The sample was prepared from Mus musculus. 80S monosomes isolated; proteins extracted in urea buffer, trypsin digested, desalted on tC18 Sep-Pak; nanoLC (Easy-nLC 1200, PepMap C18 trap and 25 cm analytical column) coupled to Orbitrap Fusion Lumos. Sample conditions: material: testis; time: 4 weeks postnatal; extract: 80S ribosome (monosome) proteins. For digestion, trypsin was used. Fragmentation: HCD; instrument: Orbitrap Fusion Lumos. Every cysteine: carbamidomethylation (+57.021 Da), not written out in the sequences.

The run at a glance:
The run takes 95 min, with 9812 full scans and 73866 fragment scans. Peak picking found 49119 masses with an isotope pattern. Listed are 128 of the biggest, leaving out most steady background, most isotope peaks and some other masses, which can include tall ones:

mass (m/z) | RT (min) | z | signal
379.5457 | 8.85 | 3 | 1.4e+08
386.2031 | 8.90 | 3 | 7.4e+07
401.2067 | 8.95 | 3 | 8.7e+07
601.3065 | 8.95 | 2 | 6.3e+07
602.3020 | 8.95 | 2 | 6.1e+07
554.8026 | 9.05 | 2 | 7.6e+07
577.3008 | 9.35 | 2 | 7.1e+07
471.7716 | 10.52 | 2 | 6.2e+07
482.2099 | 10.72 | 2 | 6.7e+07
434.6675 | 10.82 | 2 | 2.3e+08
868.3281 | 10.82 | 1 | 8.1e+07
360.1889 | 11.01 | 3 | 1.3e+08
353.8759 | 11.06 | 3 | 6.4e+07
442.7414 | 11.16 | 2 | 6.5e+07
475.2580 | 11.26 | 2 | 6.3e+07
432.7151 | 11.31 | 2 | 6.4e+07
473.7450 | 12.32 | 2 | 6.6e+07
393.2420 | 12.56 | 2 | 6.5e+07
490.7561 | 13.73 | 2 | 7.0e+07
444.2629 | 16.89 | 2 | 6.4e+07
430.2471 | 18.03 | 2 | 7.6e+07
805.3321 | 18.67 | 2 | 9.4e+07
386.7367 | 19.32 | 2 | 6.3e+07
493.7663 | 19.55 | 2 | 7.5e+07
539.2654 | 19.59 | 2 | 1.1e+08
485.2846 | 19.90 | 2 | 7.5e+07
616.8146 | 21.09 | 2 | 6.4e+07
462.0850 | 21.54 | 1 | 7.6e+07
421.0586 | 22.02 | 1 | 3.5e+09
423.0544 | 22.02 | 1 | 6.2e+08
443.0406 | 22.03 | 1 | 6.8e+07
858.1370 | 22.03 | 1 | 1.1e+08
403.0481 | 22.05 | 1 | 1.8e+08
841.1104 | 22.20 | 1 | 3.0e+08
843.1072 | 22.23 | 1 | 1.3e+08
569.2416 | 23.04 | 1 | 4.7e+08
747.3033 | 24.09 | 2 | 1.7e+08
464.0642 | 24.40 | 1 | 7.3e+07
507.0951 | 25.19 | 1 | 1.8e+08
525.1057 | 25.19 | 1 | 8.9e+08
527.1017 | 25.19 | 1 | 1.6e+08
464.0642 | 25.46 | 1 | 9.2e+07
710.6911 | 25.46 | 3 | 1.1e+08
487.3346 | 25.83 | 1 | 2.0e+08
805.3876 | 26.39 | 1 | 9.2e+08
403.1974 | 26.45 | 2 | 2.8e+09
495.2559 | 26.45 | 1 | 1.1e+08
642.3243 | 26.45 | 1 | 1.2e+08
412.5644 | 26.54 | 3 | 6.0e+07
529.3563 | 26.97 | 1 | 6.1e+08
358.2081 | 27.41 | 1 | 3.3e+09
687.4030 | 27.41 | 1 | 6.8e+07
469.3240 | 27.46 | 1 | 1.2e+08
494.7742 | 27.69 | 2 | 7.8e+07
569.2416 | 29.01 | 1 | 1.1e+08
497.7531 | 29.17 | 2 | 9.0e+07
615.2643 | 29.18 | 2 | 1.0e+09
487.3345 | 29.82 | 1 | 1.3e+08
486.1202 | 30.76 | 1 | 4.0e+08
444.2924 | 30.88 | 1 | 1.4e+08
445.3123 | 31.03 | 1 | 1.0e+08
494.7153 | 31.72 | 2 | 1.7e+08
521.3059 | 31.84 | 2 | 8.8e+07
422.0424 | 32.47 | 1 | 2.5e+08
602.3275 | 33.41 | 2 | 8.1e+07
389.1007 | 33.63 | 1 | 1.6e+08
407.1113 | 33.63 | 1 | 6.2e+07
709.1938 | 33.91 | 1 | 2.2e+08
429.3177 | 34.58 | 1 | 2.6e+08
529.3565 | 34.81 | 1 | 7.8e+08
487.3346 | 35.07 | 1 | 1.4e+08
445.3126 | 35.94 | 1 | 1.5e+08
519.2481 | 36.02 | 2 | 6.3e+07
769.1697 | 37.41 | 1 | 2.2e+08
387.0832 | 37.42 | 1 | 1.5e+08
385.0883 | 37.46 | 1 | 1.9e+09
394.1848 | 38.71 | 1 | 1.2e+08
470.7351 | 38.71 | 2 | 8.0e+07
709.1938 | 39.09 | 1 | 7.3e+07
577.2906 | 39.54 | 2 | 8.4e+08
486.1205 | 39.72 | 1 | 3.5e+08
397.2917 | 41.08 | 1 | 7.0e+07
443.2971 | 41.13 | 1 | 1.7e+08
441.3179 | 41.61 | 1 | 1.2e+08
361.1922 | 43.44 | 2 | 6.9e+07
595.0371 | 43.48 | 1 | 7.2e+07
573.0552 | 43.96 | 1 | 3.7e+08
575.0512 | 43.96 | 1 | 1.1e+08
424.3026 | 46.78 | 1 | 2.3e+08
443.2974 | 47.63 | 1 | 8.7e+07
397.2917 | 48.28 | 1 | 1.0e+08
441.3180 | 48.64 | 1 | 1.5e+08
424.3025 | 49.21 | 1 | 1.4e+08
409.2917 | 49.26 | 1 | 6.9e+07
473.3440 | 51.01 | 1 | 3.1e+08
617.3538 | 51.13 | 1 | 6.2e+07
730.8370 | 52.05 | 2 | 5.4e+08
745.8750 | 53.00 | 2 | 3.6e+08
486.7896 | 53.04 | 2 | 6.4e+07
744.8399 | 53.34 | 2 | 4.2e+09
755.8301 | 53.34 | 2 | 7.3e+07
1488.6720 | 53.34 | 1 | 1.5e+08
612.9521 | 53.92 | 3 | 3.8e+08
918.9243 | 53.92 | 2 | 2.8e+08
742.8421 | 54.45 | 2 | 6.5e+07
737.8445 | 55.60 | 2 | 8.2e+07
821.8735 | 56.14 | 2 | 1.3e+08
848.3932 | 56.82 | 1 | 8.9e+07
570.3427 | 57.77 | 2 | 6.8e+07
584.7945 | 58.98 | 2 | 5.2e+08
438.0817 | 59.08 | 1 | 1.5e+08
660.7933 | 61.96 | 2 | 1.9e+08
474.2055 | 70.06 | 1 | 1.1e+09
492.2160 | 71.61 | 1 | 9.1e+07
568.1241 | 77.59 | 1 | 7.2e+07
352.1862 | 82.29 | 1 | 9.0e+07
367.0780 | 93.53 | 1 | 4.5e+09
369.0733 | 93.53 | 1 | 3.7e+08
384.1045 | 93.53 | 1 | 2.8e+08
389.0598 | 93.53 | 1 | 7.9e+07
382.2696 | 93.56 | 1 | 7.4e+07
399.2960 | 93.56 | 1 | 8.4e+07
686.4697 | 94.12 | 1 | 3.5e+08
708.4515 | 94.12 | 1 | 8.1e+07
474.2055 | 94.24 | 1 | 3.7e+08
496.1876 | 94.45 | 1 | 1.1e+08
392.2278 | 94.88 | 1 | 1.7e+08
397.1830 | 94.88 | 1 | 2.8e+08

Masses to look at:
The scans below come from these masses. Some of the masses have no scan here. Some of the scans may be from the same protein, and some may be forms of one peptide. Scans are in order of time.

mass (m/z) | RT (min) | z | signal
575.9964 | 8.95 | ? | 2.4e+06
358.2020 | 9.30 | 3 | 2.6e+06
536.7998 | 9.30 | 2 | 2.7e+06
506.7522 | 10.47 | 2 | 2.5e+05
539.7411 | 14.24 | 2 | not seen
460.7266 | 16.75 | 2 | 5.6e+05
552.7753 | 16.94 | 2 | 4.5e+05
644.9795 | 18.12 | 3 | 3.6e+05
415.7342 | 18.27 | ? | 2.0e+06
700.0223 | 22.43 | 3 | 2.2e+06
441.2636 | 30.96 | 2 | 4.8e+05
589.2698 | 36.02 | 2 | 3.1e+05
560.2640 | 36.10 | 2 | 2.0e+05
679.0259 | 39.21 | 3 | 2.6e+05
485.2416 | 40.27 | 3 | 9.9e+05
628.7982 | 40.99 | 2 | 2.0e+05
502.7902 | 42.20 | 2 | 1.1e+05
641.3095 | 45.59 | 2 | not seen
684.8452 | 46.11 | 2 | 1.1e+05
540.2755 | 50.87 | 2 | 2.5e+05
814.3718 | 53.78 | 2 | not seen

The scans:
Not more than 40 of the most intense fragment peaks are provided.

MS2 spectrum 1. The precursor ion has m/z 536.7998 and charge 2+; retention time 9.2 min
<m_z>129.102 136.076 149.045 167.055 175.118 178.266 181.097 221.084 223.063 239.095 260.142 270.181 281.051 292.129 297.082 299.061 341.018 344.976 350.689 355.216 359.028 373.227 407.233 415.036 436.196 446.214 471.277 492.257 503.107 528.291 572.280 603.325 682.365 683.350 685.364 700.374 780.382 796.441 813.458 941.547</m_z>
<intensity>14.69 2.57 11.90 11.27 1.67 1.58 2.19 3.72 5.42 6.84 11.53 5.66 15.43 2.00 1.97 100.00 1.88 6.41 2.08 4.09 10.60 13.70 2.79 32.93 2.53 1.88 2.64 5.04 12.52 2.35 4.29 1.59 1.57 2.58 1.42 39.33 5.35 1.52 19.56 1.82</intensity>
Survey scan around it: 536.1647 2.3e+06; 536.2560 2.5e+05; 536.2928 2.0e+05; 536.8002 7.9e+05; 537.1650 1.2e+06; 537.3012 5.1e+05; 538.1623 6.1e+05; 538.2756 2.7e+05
Assignments: 603.325 is y5+, 700.374 is y6+, 350.689 is y6++, 813.458 is y7+, 407.233 is y7++, 941.547 is y8+, 471.277 is y8++, 260.142 is b2+, 373.227 is b3+, 129.102 is y1-H2O+, 682.365 is y6-H2O+, 683.350 is y6-NH3+, 796.441 is y7-NH3+, 355.216 is b3-H2O+, 528.291 is precursor-NH3++
Proposed peptide: MKLPGRENK 0.99
Source protein: Large ribosomal subunit protein eL18 (Rpl18, P35980)

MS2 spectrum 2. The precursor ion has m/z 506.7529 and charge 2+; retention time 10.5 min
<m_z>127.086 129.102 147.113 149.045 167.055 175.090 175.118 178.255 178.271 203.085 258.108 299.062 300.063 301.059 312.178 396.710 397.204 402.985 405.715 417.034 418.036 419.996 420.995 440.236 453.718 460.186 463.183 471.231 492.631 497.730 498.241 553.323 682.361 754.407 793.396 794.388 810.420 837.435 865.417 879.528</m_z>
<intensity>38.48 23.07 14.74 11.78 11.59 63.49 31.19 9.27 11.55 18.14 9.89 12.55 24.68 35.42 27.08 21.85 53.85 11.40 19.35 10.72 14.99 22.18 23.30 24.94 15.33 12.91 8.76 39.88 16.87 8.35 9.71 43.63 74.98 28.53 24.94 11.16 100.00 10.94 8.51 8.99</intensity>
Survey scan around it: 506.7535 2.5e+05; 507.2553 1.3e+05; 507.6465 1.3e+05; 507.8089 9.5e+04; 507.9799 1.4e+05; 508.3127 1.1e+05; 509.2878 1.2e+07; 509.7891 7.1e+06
Assignments: 175.118 is y1+, 312.178 is y2+, 440.236 is y3+, 553.323 is y4+, 682.361 is y5+, 810.420 is y6+, 405.715 is y6++, 471.231 is y7++, 203.085 is b2+, 460.186 is b4+, 793.396 is y6-NH3+, 396.710 is y6-H2O++, 397.204 is y6-NH3++, 175.090 is a2+, 498.241 is precursor-NH3++, 258.108 is QE internal
Proposed peptide: AMQELQHR 0.99
Source protein: Coiled-coil domain-containing protein 13 (Ccdc13, D3YV10)

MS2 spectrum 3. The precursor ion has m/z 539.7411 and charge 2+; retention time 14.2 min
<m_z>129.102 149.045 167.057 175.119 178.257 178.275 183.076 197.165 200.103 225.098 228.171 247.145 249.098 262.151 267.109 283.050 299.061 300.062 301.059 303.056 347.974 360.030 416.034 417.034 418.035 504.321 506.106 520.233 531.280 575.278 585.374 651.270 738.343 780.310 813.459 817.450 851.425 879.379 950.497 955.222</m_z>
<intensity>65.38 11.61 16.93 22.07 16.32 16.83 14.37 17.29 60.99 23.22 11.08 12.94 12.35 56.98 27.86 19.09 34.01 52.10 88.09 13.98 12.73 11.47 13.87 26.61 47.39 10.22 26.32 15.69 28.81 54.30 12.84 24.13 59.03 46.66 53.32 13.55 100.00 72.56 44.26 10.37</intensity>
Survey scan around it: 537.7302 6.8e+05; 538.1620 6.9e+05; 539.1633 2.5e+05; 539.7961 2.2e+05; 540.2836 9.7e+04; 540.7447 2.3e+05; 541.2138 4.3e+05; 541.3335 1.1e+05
Assignments: 175.119 is y1+, 520.233 is y4+, 651.270 is y5+, 780.310 is y6+, 879.379 is y7+, 200.103 is b2+, 183.076 is b2-NH3+
Proposed peptide: AQVEMQGCR 0.99
Source protein: Anti-Muellerian hormone type-2 receptor (Amhr2, Q8K592)
Apparently also in the isolation window: KVIYPTDSR, charge 2, m/z 539.80; its peaks: 228.171 is b2+, 262.151 is y2+, 504.321 is b4+, 575.278 is y5+, 738.343 is y6+, 817.450 is b7+, 851.425 is y7+, 950.497 is y8+

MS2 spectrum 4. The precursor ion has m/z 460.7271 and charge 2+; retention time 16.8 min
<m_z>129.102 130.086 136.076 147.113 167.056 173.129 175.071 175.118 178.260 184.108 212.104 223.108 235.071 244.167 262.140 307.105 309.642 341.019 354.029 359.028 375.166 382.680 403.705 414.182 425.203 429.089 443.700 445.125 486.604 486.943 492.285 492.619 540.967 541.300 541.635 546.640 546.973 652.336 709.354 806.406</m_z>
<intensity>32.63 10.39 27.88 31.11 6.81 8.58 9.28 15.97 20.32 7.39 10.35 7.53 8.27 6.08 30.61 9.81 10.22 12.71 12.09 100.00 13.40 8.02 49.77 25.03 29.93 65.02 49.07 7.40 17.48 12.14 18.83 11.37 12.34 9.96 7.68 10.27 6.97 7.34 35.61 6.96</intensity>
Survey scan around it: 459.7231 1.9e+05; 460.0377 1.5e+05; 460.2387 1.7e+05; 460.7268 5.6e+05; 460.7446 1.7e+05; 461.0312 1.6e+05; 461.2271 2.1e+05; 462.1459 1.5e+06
Assignments: 147.113 is y1+, 262.140 is y2+, 425.203 is y3+, 652.336 is y5+, 709.354 is y6+, 806.406 is y7+, 403.705 is y7++, 212.104 is b2+, 129.102 is y1-H2O+, 130.086 is y1-NH3+, 184.108 is a2+, 136.076 is imm(Y)
Proposed peptide: NPGNLYDK 0.99
Source protein: Dolichyl-diphosphooligosaccharide--protein glycosyltransferase subunit STT3B (Stt3b, Q3TDQ1)

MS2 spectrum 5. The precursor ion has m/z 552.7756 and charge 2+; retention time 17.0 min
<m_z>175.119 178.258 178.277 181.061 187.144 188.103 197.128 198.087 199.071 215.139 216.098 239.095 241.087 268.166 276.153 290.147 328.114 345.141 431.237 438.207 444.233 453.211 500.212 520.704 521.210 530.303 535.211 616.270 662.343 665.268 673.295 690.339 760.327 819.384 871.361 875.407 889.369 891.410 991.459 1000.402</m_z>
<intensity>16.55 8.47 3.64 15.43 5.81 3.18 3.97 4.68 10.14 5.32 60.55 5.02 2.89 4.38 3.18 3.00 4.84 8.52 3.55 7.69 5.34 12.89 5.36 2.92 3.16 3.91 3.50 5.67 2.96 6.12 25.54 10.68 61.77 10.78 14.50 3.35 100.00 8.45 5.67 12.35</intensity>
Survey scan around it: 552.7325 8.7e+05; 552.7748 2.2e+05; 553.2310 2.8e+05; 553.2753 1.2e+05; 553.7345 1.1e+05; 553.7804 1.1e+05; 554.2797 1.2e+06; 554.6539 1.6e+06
Assignments: 175.119 is y1+, 431.237 is y3+, 530.303 is y4+, 690.339 is y5+, 819.384 is y6+, 991.459 is y8+, 215.139 is b2+, 673.295 is y5-NH3+, 197.128 is b2-H2O+, 268.166 is b3-H2O+, 187.144 is a2+
Proposed peptide: LTAECVQQR 0.99
Source protein: Anti-Muellerian hormone type-2 receptor (Amhr2, Q8K592)
Apparently also in the isolation window: SQESGYYDR, charge 2, m/z 552.73; its peaks: 216.098 is b2+, 290.147 is y2+, 345.141 is b3+, 453.211 is y3+, 616.270 is y4+, 760.327 is y6+, 889.369 is y7+

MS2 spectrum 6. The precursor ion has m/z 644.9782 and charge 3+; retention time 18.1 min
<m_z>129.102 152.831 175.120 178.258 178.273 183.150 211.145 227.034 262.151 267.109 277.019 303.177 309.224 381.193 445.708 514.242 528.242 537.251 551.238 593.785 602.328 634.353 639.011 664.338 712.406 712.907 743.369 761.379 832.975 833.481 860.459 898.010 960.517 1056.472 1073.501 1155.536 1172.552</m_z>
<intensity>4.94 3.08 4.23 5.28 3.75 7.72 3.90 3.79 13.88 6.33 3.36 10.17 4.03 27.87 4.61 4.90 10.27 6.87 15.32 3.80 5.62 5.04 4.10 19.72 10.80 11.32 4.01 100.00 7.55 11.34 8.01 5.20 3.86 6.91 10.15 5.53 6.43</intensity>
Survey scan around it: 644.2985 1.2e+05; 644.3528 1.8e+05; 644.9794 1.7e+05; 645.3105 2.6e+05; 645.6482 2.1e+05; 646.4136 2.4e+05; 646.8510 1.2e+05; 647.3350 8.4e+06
Assignments: 175.120 is y1+, 262.151 is y2+, 551.238 is y5+, 664.338 is y6+, 761.379 is y7+, 381.193 is y7++, 860.459 is y8+, 1073.501 is b11+, 537.251 is b11++, 1172.552 is b12+, 743.369 is y7-H2O+, 1056.472 is b11-NH3+, 528.242 is b11-H2O++, 1155.536 is b12-NH3+, 183.150 is PL-CO internal, 211.145 is PL internal
Proposed peptide: QNKPAGSSSSEVPLSSDSR 0.90
Source protein: Coiled-coil domain-containing protein 13 (Ccdc13, D3YV10)

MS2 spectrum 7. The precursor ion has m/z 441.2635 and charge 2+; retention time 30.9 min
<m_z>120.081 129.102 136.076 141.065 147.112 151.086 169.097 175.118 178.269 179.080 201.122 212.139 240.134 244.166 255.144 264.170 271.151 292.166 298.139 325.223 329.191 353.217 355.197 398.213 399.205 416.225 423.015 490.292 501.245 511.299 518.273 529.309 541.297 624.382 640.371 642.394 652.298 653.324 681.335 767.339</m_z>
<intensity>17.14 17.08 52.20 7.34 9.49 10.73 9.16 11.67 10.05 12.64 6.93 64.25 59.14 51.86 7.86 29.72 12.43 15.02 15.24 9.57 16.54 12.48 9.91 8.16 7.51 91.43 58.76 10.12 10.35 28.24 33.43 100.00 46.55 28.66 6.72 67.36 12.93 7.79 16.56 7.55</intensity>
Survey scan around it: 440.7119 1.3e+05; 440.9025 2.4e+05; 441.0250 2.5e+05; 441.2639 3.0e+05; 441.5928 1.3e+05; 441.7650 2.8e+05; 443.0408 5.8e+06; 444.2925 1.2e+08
Assignments: 175.118 is y1+, 329.191 is y3+, 416.225 is y4+, 529.309 is y5+, 642.394 is y6+, 141.065 is b2+, 240.134 is b3+, 353.217 is b4+, 255.144 is y2-NH3+, 398.213 is y4-H2O+, 511.299 is y5-H2O+, 624.382 is y6-H2O+, 212.139 is a3+, 325.223 is a4+, 201.122 is LS internal, 355.197 is LSGP internal
Proposed peptide: GT(-h2o)VLLSGPR 0.85
Source protein: Large ribosomal subunit protein eL18 (Rpl18, P35980)

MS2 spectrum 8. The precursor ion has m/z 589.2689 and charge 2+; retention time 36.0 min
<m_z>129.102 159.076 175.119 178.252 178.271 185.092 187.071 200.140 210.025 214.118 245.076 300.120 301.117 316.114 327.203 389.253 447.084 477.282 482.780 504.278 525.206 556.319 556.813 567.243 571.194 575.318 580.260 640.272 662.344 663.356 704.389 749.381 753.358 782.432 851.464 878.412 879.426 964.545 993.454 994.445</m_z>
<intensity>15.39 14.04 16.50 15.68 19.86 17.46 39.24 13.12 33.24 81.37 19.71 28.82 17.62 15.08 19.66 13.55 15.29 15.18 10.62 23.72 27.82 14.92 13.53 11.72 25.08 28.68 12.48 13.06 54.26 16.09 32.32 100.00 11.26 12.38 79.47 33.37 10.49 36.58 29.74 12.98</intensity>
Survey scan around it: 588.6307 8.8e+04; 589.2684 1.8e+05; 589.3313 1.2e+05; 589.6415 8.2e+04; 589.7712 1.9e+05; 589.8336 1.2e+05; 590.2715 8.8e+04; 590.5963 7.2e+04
Assignments: 175.119 is y1+, 389.253 is y3+, 504.278 is y4+, 575.318 is y5+, 662.344 is y6+, 749.381 is y7+, 878.412 is y8+, 993.454 is y9+, 185.092 is b2+, 300.120 is b3+, 580.260 is precursor-H2O++, 316.114 is ADE internal
Proposed peptide: (ac)-AADESSADTLR 0.99
Source protein: Coiled-coil domain-containing protein 13 (Ccdc13, D3YV10)

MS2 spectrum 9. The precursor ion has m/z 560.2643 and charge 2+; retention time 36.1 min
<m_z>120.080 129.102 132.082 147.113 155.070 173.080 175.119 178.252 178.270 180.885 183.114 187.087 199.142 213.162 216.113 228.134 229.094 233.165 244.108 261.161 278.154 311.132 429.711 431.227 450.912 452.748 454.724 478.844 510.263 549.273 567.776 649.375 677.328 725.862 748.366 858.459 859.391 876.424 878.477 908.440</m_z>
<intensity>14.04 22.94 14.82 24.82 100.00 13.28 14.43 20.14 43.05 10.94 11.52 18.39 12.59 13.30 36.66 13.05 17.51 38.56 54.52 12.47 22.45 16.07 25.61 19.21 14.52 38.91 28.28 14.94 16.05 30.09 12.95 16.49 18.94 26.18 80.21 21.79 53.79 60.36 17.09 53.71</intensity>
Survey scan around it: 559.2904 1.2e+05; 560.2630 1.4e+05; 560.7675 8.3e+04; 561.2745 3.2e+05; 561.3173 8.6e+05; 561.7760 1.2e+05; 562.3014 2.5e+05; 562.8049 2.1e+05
Assignments: 147.113 is y1+, 278.154 is y2+, 549.273 is y5+, 677.328 is y6+, 748.366 is y7+, 876.424 is y8+, 244.108 is b2+, 129.102 is y1-H2O+, 859.391 is y8-NH3+, 429.711 is y8-H2O++, 216.113 is a2+
Proposed peptide: GWQAQAAEMK 0.99
Source protein: Coiled-coil domain-containing protein 13 (Ccdc13, D3YV10)

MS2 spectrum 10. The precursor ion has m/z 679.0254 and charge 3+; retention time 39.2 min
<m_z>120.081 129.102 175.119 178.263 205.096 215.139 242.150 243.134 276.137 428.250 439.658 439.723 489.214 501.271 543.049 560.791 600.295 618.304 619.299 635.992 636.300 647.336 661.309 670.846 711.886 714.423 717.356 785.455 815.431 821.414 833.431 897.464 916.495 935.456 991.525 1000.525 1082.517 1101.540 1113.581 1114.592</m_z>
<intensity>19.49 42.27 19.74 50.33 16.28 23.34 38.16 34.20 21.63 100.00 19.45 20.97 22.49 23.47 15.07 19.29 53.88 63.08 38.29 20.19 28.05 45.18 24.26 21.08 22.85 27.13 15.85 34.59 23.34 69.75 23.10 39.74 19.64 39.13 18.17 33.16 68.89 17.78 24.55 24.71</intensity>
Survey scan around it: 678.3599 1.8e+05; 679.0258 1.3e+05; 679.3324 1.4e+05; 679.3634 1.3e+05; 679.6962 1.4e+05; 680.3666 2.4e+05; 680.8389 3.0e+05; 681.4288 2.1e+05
Assignments: 428.250 is y4+, 714.423 is y7+, 785.455 is y8+, 916.495 is y9+, 711.886 is y13++, 897.464 is y16++, 242.150 is b2+, 439.723 is b7++, 991.525 is b8+, 129.102 is y1-H2O+
Proposed peptide: IQELEHQLQMASAKPPSK 0.90
Source protein: Coiled-coil domain-containing protein 13 (Ccdc13, D3YV10)

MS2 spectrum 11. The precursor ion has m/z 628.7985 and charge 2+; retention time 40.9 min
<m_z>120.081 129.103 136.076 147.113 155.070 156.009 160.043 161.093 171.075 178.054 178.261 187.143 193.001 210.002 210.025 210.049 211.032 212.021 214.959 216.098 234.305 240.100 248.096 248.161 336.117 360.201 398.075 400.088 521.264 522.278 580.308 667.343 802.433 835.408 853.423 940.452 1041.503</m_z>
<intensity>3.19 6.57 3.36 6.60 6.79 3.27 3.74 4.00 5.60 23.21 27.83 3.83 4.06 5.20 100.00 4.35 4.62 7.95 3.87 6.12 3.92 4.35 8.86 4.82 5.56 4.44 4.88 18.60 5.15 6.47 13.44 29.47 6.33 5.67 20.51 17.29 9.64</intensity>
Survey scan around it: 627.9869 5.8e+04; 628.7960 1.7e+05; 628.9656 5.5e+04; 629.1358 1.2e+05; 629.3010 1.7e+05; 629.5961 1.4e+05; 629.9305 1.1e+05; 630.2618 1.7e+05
Assignments: 147.113 is y1+, 248.161 is y2+, 580.308 is y5+, 667.343 is y6+, 853.423 is y7+, 940.452 is y8+, 1041.503 is y9+, 216.098 is b3+, 129.103 is y1-H2O+, 835.408 is y7-H2O+, 120.081 is imm(F)
Proposed peptide: AGSTSWSGFQTK 0.99
Source protein: RNA-binding protein 28 (Rbm28, Q8CGC6)

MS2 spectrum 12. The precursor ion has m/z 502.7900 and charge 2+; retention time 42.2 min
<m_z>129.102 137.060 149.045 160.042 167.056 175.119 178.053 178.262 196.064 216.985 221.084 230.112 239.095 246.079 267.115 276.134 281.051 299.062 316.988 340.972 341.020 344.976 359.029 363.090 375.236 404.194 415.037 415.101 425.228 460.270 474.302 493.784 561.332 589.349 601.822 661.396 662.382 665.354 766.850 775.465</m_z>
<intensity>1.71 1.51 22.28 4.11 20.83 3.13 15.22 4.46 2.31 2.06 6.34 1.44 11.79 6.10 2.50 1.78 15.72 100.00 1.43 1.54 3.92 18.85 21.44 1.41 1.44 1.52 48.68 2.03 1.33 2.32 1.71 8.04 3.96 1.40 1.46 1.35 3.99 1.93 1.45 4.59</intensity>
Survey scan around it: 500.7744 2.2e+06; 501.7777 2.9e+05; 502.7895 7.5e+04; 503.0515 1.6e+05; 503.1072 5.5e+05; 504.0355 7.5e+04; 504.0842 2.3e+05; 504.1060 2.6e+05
Assignments: 175.119 is y1+, 375.236 is y3+, 474.302 is y4+, 561.332 is y5+, 662.382 is y6+, 775.465 is y7+, 230.112 is b2+, 493.784 is precursor-H2O++
Proposed peptide: QTLTSVLSR 0.90
Source protein: Alpha-1,3-mannosyl-glycoprotein 4-beta-N-acetylglucosaminyltransferase-like protein MGAT4D (Mgat4d, Q9D4R2)

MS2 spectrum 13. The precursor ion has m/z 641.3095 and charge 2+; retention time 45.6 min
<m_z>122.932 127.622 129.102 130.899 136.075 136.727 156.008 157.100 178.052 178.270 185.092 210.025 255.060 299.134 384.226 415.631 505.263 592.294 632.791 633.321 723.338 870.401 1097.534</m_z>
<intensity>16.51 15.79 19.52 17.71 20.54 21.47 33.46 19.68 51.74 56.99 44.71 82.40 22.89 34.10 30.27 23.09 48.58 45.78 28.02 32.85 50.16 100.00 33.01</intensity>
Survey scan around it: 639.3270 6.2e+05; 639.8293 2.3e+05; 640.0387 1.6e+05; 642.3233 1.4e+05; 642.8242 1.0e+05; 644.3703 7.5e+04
Assignments: 505.263 is y5+, 592.294 is y6+, 723.338 is y7+, 870.401 is y8+, 1097.534 is y10+, 185.092 is b2+, 299.134 is b3+, 129.102 is y1-H2O+, 157.100 is a2+, 632.791 is precursor-NH3++
Proposed peptide: SPNLFMSPSSSK 0.99
Source protein: Predicted gene, 50092 (Gm50092, A0A3Q4EGK1)

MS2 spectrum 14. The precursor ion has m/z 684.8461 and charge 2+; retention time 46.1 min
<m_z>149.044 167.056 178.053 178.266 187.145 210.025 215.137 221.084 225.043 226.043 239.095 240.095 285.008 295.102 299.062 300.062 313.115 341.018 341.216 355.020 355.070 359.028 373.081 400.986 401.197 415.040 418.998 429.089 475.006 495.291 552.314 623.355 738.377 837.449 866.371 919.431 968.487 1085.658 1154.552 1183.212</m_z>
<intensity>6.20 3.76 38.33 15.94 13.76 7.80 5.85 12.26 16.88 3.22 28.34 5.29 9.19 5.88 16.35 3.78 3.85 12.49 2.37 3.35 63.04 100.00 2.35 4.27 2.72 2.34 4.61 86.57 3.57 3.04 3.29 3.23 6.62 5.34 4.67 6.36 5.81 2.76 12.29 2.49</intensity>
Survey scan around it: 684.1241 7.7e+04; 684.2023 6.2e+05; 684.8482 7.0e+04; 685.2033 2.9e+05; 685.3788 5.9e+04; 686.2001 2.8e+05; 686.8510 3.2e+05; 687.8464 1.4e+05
Assignments: 341.216 is y3+, 495.291 is y5+, 552.314 is y6+, 623.355 is y7+, 738.377 is y8+, 837.449 is y9+, 968.487 is y10+, 1154.552 is y12+, 215.137 is b2+, 401.197 is b4+, 187.145 is a2+
Proposed peptide: TLGEMVDAGPGPPK 0.90
Source protein: Anti-Muellerian hormone type-2 receptor (Amhr2, Q8K592)

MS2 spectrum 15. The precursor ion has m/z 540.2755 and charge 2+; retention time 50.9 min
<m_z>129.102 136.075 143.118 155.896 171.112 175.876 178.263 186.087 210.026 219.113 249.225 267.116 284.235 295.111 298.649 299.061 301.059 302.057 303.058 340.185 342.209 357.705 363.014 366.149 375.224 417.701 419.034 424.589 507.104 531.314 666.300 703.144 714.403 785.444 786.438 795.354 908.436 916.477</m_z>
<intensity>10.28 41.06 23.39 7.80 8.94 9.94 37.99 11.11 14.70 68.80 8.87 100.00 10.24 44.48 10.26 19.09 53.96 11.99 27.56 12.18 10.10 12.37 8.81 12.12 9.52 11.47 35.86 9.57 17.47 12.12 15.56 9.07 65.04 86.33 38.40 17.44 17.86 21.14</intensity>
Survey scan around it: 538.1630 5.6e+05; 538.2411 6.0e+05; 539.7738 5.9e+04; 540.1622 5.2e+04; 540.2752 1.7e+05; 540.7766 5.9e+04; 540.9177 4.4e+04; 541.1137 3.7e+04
Assignments: 375.224 is y3+, 714.403 is y6+, 357.705 is y6++, 785.444 is y7+, 916.477 is y8+, 295.111 is b2+, 366.149 is b3+, 129.102 is y1-H2O+, 267.116 is a2+, 340.185 is PEL internal, 136.075 is imm(Y)
Proposed peptide: YMAPELLDK 0.98
Source protein: Anti-Muellerian hormone type-2 receptor (Amhr2, Q8K592) (or a close relative)

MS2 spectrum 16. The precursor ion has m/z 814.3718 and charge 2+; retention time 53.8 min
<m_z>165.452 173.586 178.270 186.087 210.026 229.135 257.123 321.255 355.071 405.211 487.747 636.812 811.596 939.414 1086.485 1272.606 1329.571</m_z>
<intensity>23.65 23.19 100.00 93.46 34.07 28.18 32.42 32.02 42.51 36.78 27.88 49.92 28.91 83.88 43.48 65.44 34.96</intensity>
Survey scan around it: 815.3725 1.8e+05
Assignments: 405.211 is y4+, 939.414 is y9+, 1086.485 is y10+, 1329.571 is y12+, 186.087 is b2+
Proposed peptide: ANLNEFGNTFDGNSK 0.90
Source protein: Cation channel sperm-associated auxiliary subunit delta (Catsperd, E9Q9F6)

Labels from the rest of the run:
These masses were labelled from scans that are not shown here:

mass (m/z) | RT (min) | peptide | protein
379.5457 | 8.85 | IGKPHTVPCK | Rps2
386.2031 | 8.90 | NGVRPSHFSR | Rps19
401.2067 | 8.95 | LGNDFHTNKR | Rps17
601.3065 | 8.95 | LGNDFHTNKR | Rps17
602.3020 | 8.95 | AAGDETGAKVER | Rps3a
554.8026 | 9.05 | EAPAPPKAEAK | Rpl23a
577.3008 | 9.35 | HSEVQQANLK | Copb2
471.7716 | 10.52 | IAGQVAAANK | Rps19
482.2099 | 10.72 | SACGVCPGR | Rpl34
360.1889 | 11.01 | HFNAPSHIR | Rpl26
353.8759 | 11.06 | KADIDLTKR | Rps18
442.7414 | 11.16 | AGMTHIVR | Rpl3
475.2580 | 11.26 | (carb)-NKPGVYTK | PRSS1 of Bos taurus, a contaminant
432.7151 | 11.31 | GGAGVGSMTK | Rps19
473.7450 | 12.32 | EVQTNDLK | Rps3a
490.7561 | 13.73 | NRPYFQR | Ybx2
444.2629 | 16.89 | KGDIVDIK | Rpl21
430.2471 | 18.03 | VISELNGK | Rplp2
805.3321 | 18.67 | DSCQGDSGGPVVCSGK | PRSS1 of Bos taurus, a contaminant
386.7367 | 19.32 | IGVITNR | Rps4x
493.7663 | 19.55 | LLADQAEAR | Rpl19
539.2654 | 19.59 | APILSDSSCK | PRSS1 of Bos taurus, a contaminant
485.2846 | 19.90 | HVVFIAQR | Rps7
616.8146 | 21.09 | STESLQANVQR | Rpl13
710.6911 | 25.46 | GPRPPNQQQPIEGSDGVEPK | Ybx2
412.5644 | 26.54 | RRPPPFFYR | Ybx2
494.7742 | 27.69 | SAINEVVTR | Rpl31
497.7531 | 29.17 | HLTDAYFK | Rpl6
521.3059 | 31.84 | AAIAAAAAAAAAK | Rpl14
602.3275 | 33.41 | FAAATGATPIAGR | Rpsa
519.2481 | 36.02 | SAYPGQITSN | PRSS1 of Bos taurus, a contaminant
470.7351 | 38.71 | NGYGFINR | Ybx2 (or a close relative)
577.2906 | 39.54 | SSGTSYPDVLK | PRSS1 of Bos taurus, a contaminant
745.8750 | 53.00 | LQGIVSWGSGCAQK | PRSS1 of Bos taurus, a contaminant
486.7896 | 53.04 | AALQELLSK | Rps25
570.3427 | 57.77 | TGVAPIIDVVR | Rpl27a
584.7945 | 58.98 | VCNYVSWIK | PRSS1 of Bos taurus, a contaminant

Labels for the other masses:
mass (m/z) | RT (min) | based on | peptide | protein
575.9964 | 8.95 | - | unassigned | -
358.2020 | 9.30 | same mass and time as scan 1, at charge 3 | MKLPGRENK | Rpl18
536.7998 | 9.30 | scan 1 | MKLPGRENK | Rpl18
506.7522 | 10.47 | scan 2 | AMQELQHR | Ccdc13
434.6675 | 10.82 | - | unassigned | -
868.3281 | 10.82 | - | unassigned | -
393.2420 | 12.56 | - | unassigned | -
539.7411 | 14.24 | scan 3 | AQVEMQGCR | Amhr2
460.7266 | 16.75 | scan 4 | NPGNLYDK | Stt3b
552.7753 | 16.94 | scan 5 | LTAECVQQR | Amhr2
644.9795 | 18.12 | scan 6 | QNKPAGSSSSEVPLSSDSR | Ccdc13
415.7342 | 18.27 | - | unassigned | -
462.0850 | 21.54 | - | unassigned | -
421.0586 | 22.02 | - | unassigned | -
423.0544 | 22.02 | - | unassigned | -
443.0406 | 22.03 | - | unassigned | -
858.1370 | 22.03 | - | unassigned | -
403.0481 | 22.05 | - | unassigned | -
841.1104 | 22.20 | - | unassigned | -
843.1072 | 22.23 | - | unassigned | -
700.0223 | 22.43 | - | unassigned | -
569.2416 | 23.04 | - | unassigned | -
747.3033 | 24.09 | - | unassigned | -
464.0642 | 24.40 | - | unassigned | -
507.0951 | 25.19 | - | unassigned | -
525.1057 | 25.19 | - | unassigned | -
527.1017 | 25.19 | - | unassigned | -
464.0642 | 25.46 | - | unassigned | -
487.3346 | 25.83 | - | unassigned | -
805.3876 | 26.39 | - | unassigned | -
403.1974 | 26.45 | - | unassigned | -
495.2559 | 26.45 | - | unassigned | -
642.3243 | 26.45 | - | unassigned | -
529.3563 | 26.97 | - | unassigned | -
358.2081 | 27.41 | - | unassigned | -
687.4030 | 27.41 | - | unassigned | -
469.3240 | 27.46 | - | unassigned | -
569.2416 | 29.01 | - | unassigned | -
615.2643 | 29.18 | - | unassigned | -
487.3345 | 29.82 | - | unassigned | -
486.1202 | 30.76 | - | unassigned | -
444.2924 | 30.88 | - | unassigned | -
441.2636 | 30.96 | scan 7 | GT(-h2o)VLLSGPR | Rpl18
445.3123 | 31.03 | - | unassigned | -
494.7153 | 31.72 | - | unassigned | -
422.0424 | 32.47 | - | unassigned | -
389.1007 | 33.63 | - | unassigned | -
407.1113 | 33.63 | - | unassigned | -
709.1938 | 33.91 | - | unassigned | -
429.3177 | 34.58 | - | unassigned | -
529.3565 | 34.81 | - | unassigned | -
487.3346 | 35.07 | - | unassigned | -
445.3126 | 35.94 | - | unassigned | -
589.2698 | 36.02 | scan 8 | (ac)-AADESSADTLR | Ccdc13
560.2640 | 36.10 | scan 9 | GWQAQAAEMK | Ccdc13
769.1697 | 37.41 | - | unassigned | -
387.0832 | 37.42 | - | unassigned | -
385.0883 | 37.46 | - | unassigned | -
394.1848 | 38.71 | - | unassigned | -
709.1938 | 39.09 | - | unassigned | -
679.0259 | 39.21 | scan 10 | IQELEHQLQMASAKPPSK | Ccdc13
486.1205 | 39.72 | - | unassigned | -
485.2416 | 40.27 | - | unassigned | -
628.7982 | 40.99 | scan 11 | AGSTSWSGFQTK | Rbm28
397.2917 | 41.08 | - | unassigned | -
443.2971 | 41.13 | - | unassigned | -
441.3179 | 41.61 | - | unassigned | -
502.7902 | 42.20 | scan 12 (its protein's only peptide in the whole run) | QTLTSVLSR | Mgat4d (rests on one peptide)
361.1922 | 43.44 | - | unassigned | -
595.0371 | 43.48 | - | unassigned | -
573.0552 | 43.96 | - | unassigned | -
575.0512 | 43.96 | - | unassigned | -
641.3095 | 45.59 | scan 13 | SPNLFMSPSSSK | Predicted gene, 50092 (A0A3Q4EGK1)
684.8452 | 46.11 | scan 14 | TLGEMVDAGPGPPK | Amhr2
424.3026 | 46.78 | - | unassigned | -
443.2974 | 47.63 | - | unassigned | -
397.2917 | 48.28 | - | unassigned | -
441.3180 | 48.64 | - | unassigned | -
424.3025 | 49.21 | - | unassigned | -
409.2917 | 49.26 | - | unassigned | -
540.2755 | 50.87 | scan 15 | YMAPELLDK | Amhr2 (or a close relative)
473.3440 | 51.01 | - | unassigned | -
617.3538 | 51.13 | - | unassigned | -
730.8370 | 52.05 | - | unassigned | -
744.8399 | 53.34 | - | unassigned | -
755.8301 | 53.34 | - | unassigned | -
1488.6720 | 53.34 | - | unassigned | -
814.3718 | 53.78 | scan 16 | ANLNEFGNTFDGNSK | Catsperd
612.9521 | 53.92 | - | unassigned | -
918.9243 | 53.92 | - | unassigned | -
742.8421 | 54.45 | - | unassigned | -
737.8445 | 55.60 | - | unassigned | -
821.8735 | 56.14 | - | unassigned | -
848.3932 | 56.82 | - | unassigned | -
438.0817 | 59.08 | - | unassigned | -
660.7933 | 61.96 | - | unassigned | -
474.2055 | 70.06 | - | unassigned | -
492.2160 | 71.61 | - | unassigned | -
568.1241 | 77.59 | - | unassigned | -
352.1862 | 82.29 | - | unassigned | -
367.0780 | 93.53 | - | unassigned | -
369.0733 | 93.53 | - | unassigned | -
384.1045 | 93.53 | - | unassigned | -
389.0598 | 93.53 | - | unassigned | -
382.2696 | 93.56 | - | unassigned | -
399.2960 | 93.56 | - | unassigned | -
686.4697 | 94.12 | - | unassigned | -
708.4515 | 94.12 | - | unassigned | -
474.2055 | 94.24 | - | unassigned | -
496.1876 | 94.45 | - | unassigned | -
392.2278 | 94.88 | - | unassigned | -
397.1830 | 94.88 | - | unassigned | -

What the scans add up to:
- Scans 1 and 7: 2 peptides of Large ribosomal subunit protein eL18 (Rpl18, P35980). These scans cover residues 70-78 and 135-143 of its 188 residues.
- Scans 2, 6, 8, 9 and 10: 5 peptides of Coiled-coil domain-containing protein 13 (Ccdc13, D3YV10). These scans cover residues 2-12, 17-24, 165-182, 287-305 and 537-546 of its 709 residues.
- Scans 3, 5, 14 and 15: 4 peptides of Anti-Muellerian hormone type-2 receptor (Amhr2, Q8K592). These scans cover residues 38-51, 72-80, 382-390 and 492-500 of its 568 residues. 1 of the peptides could also come from a close relative.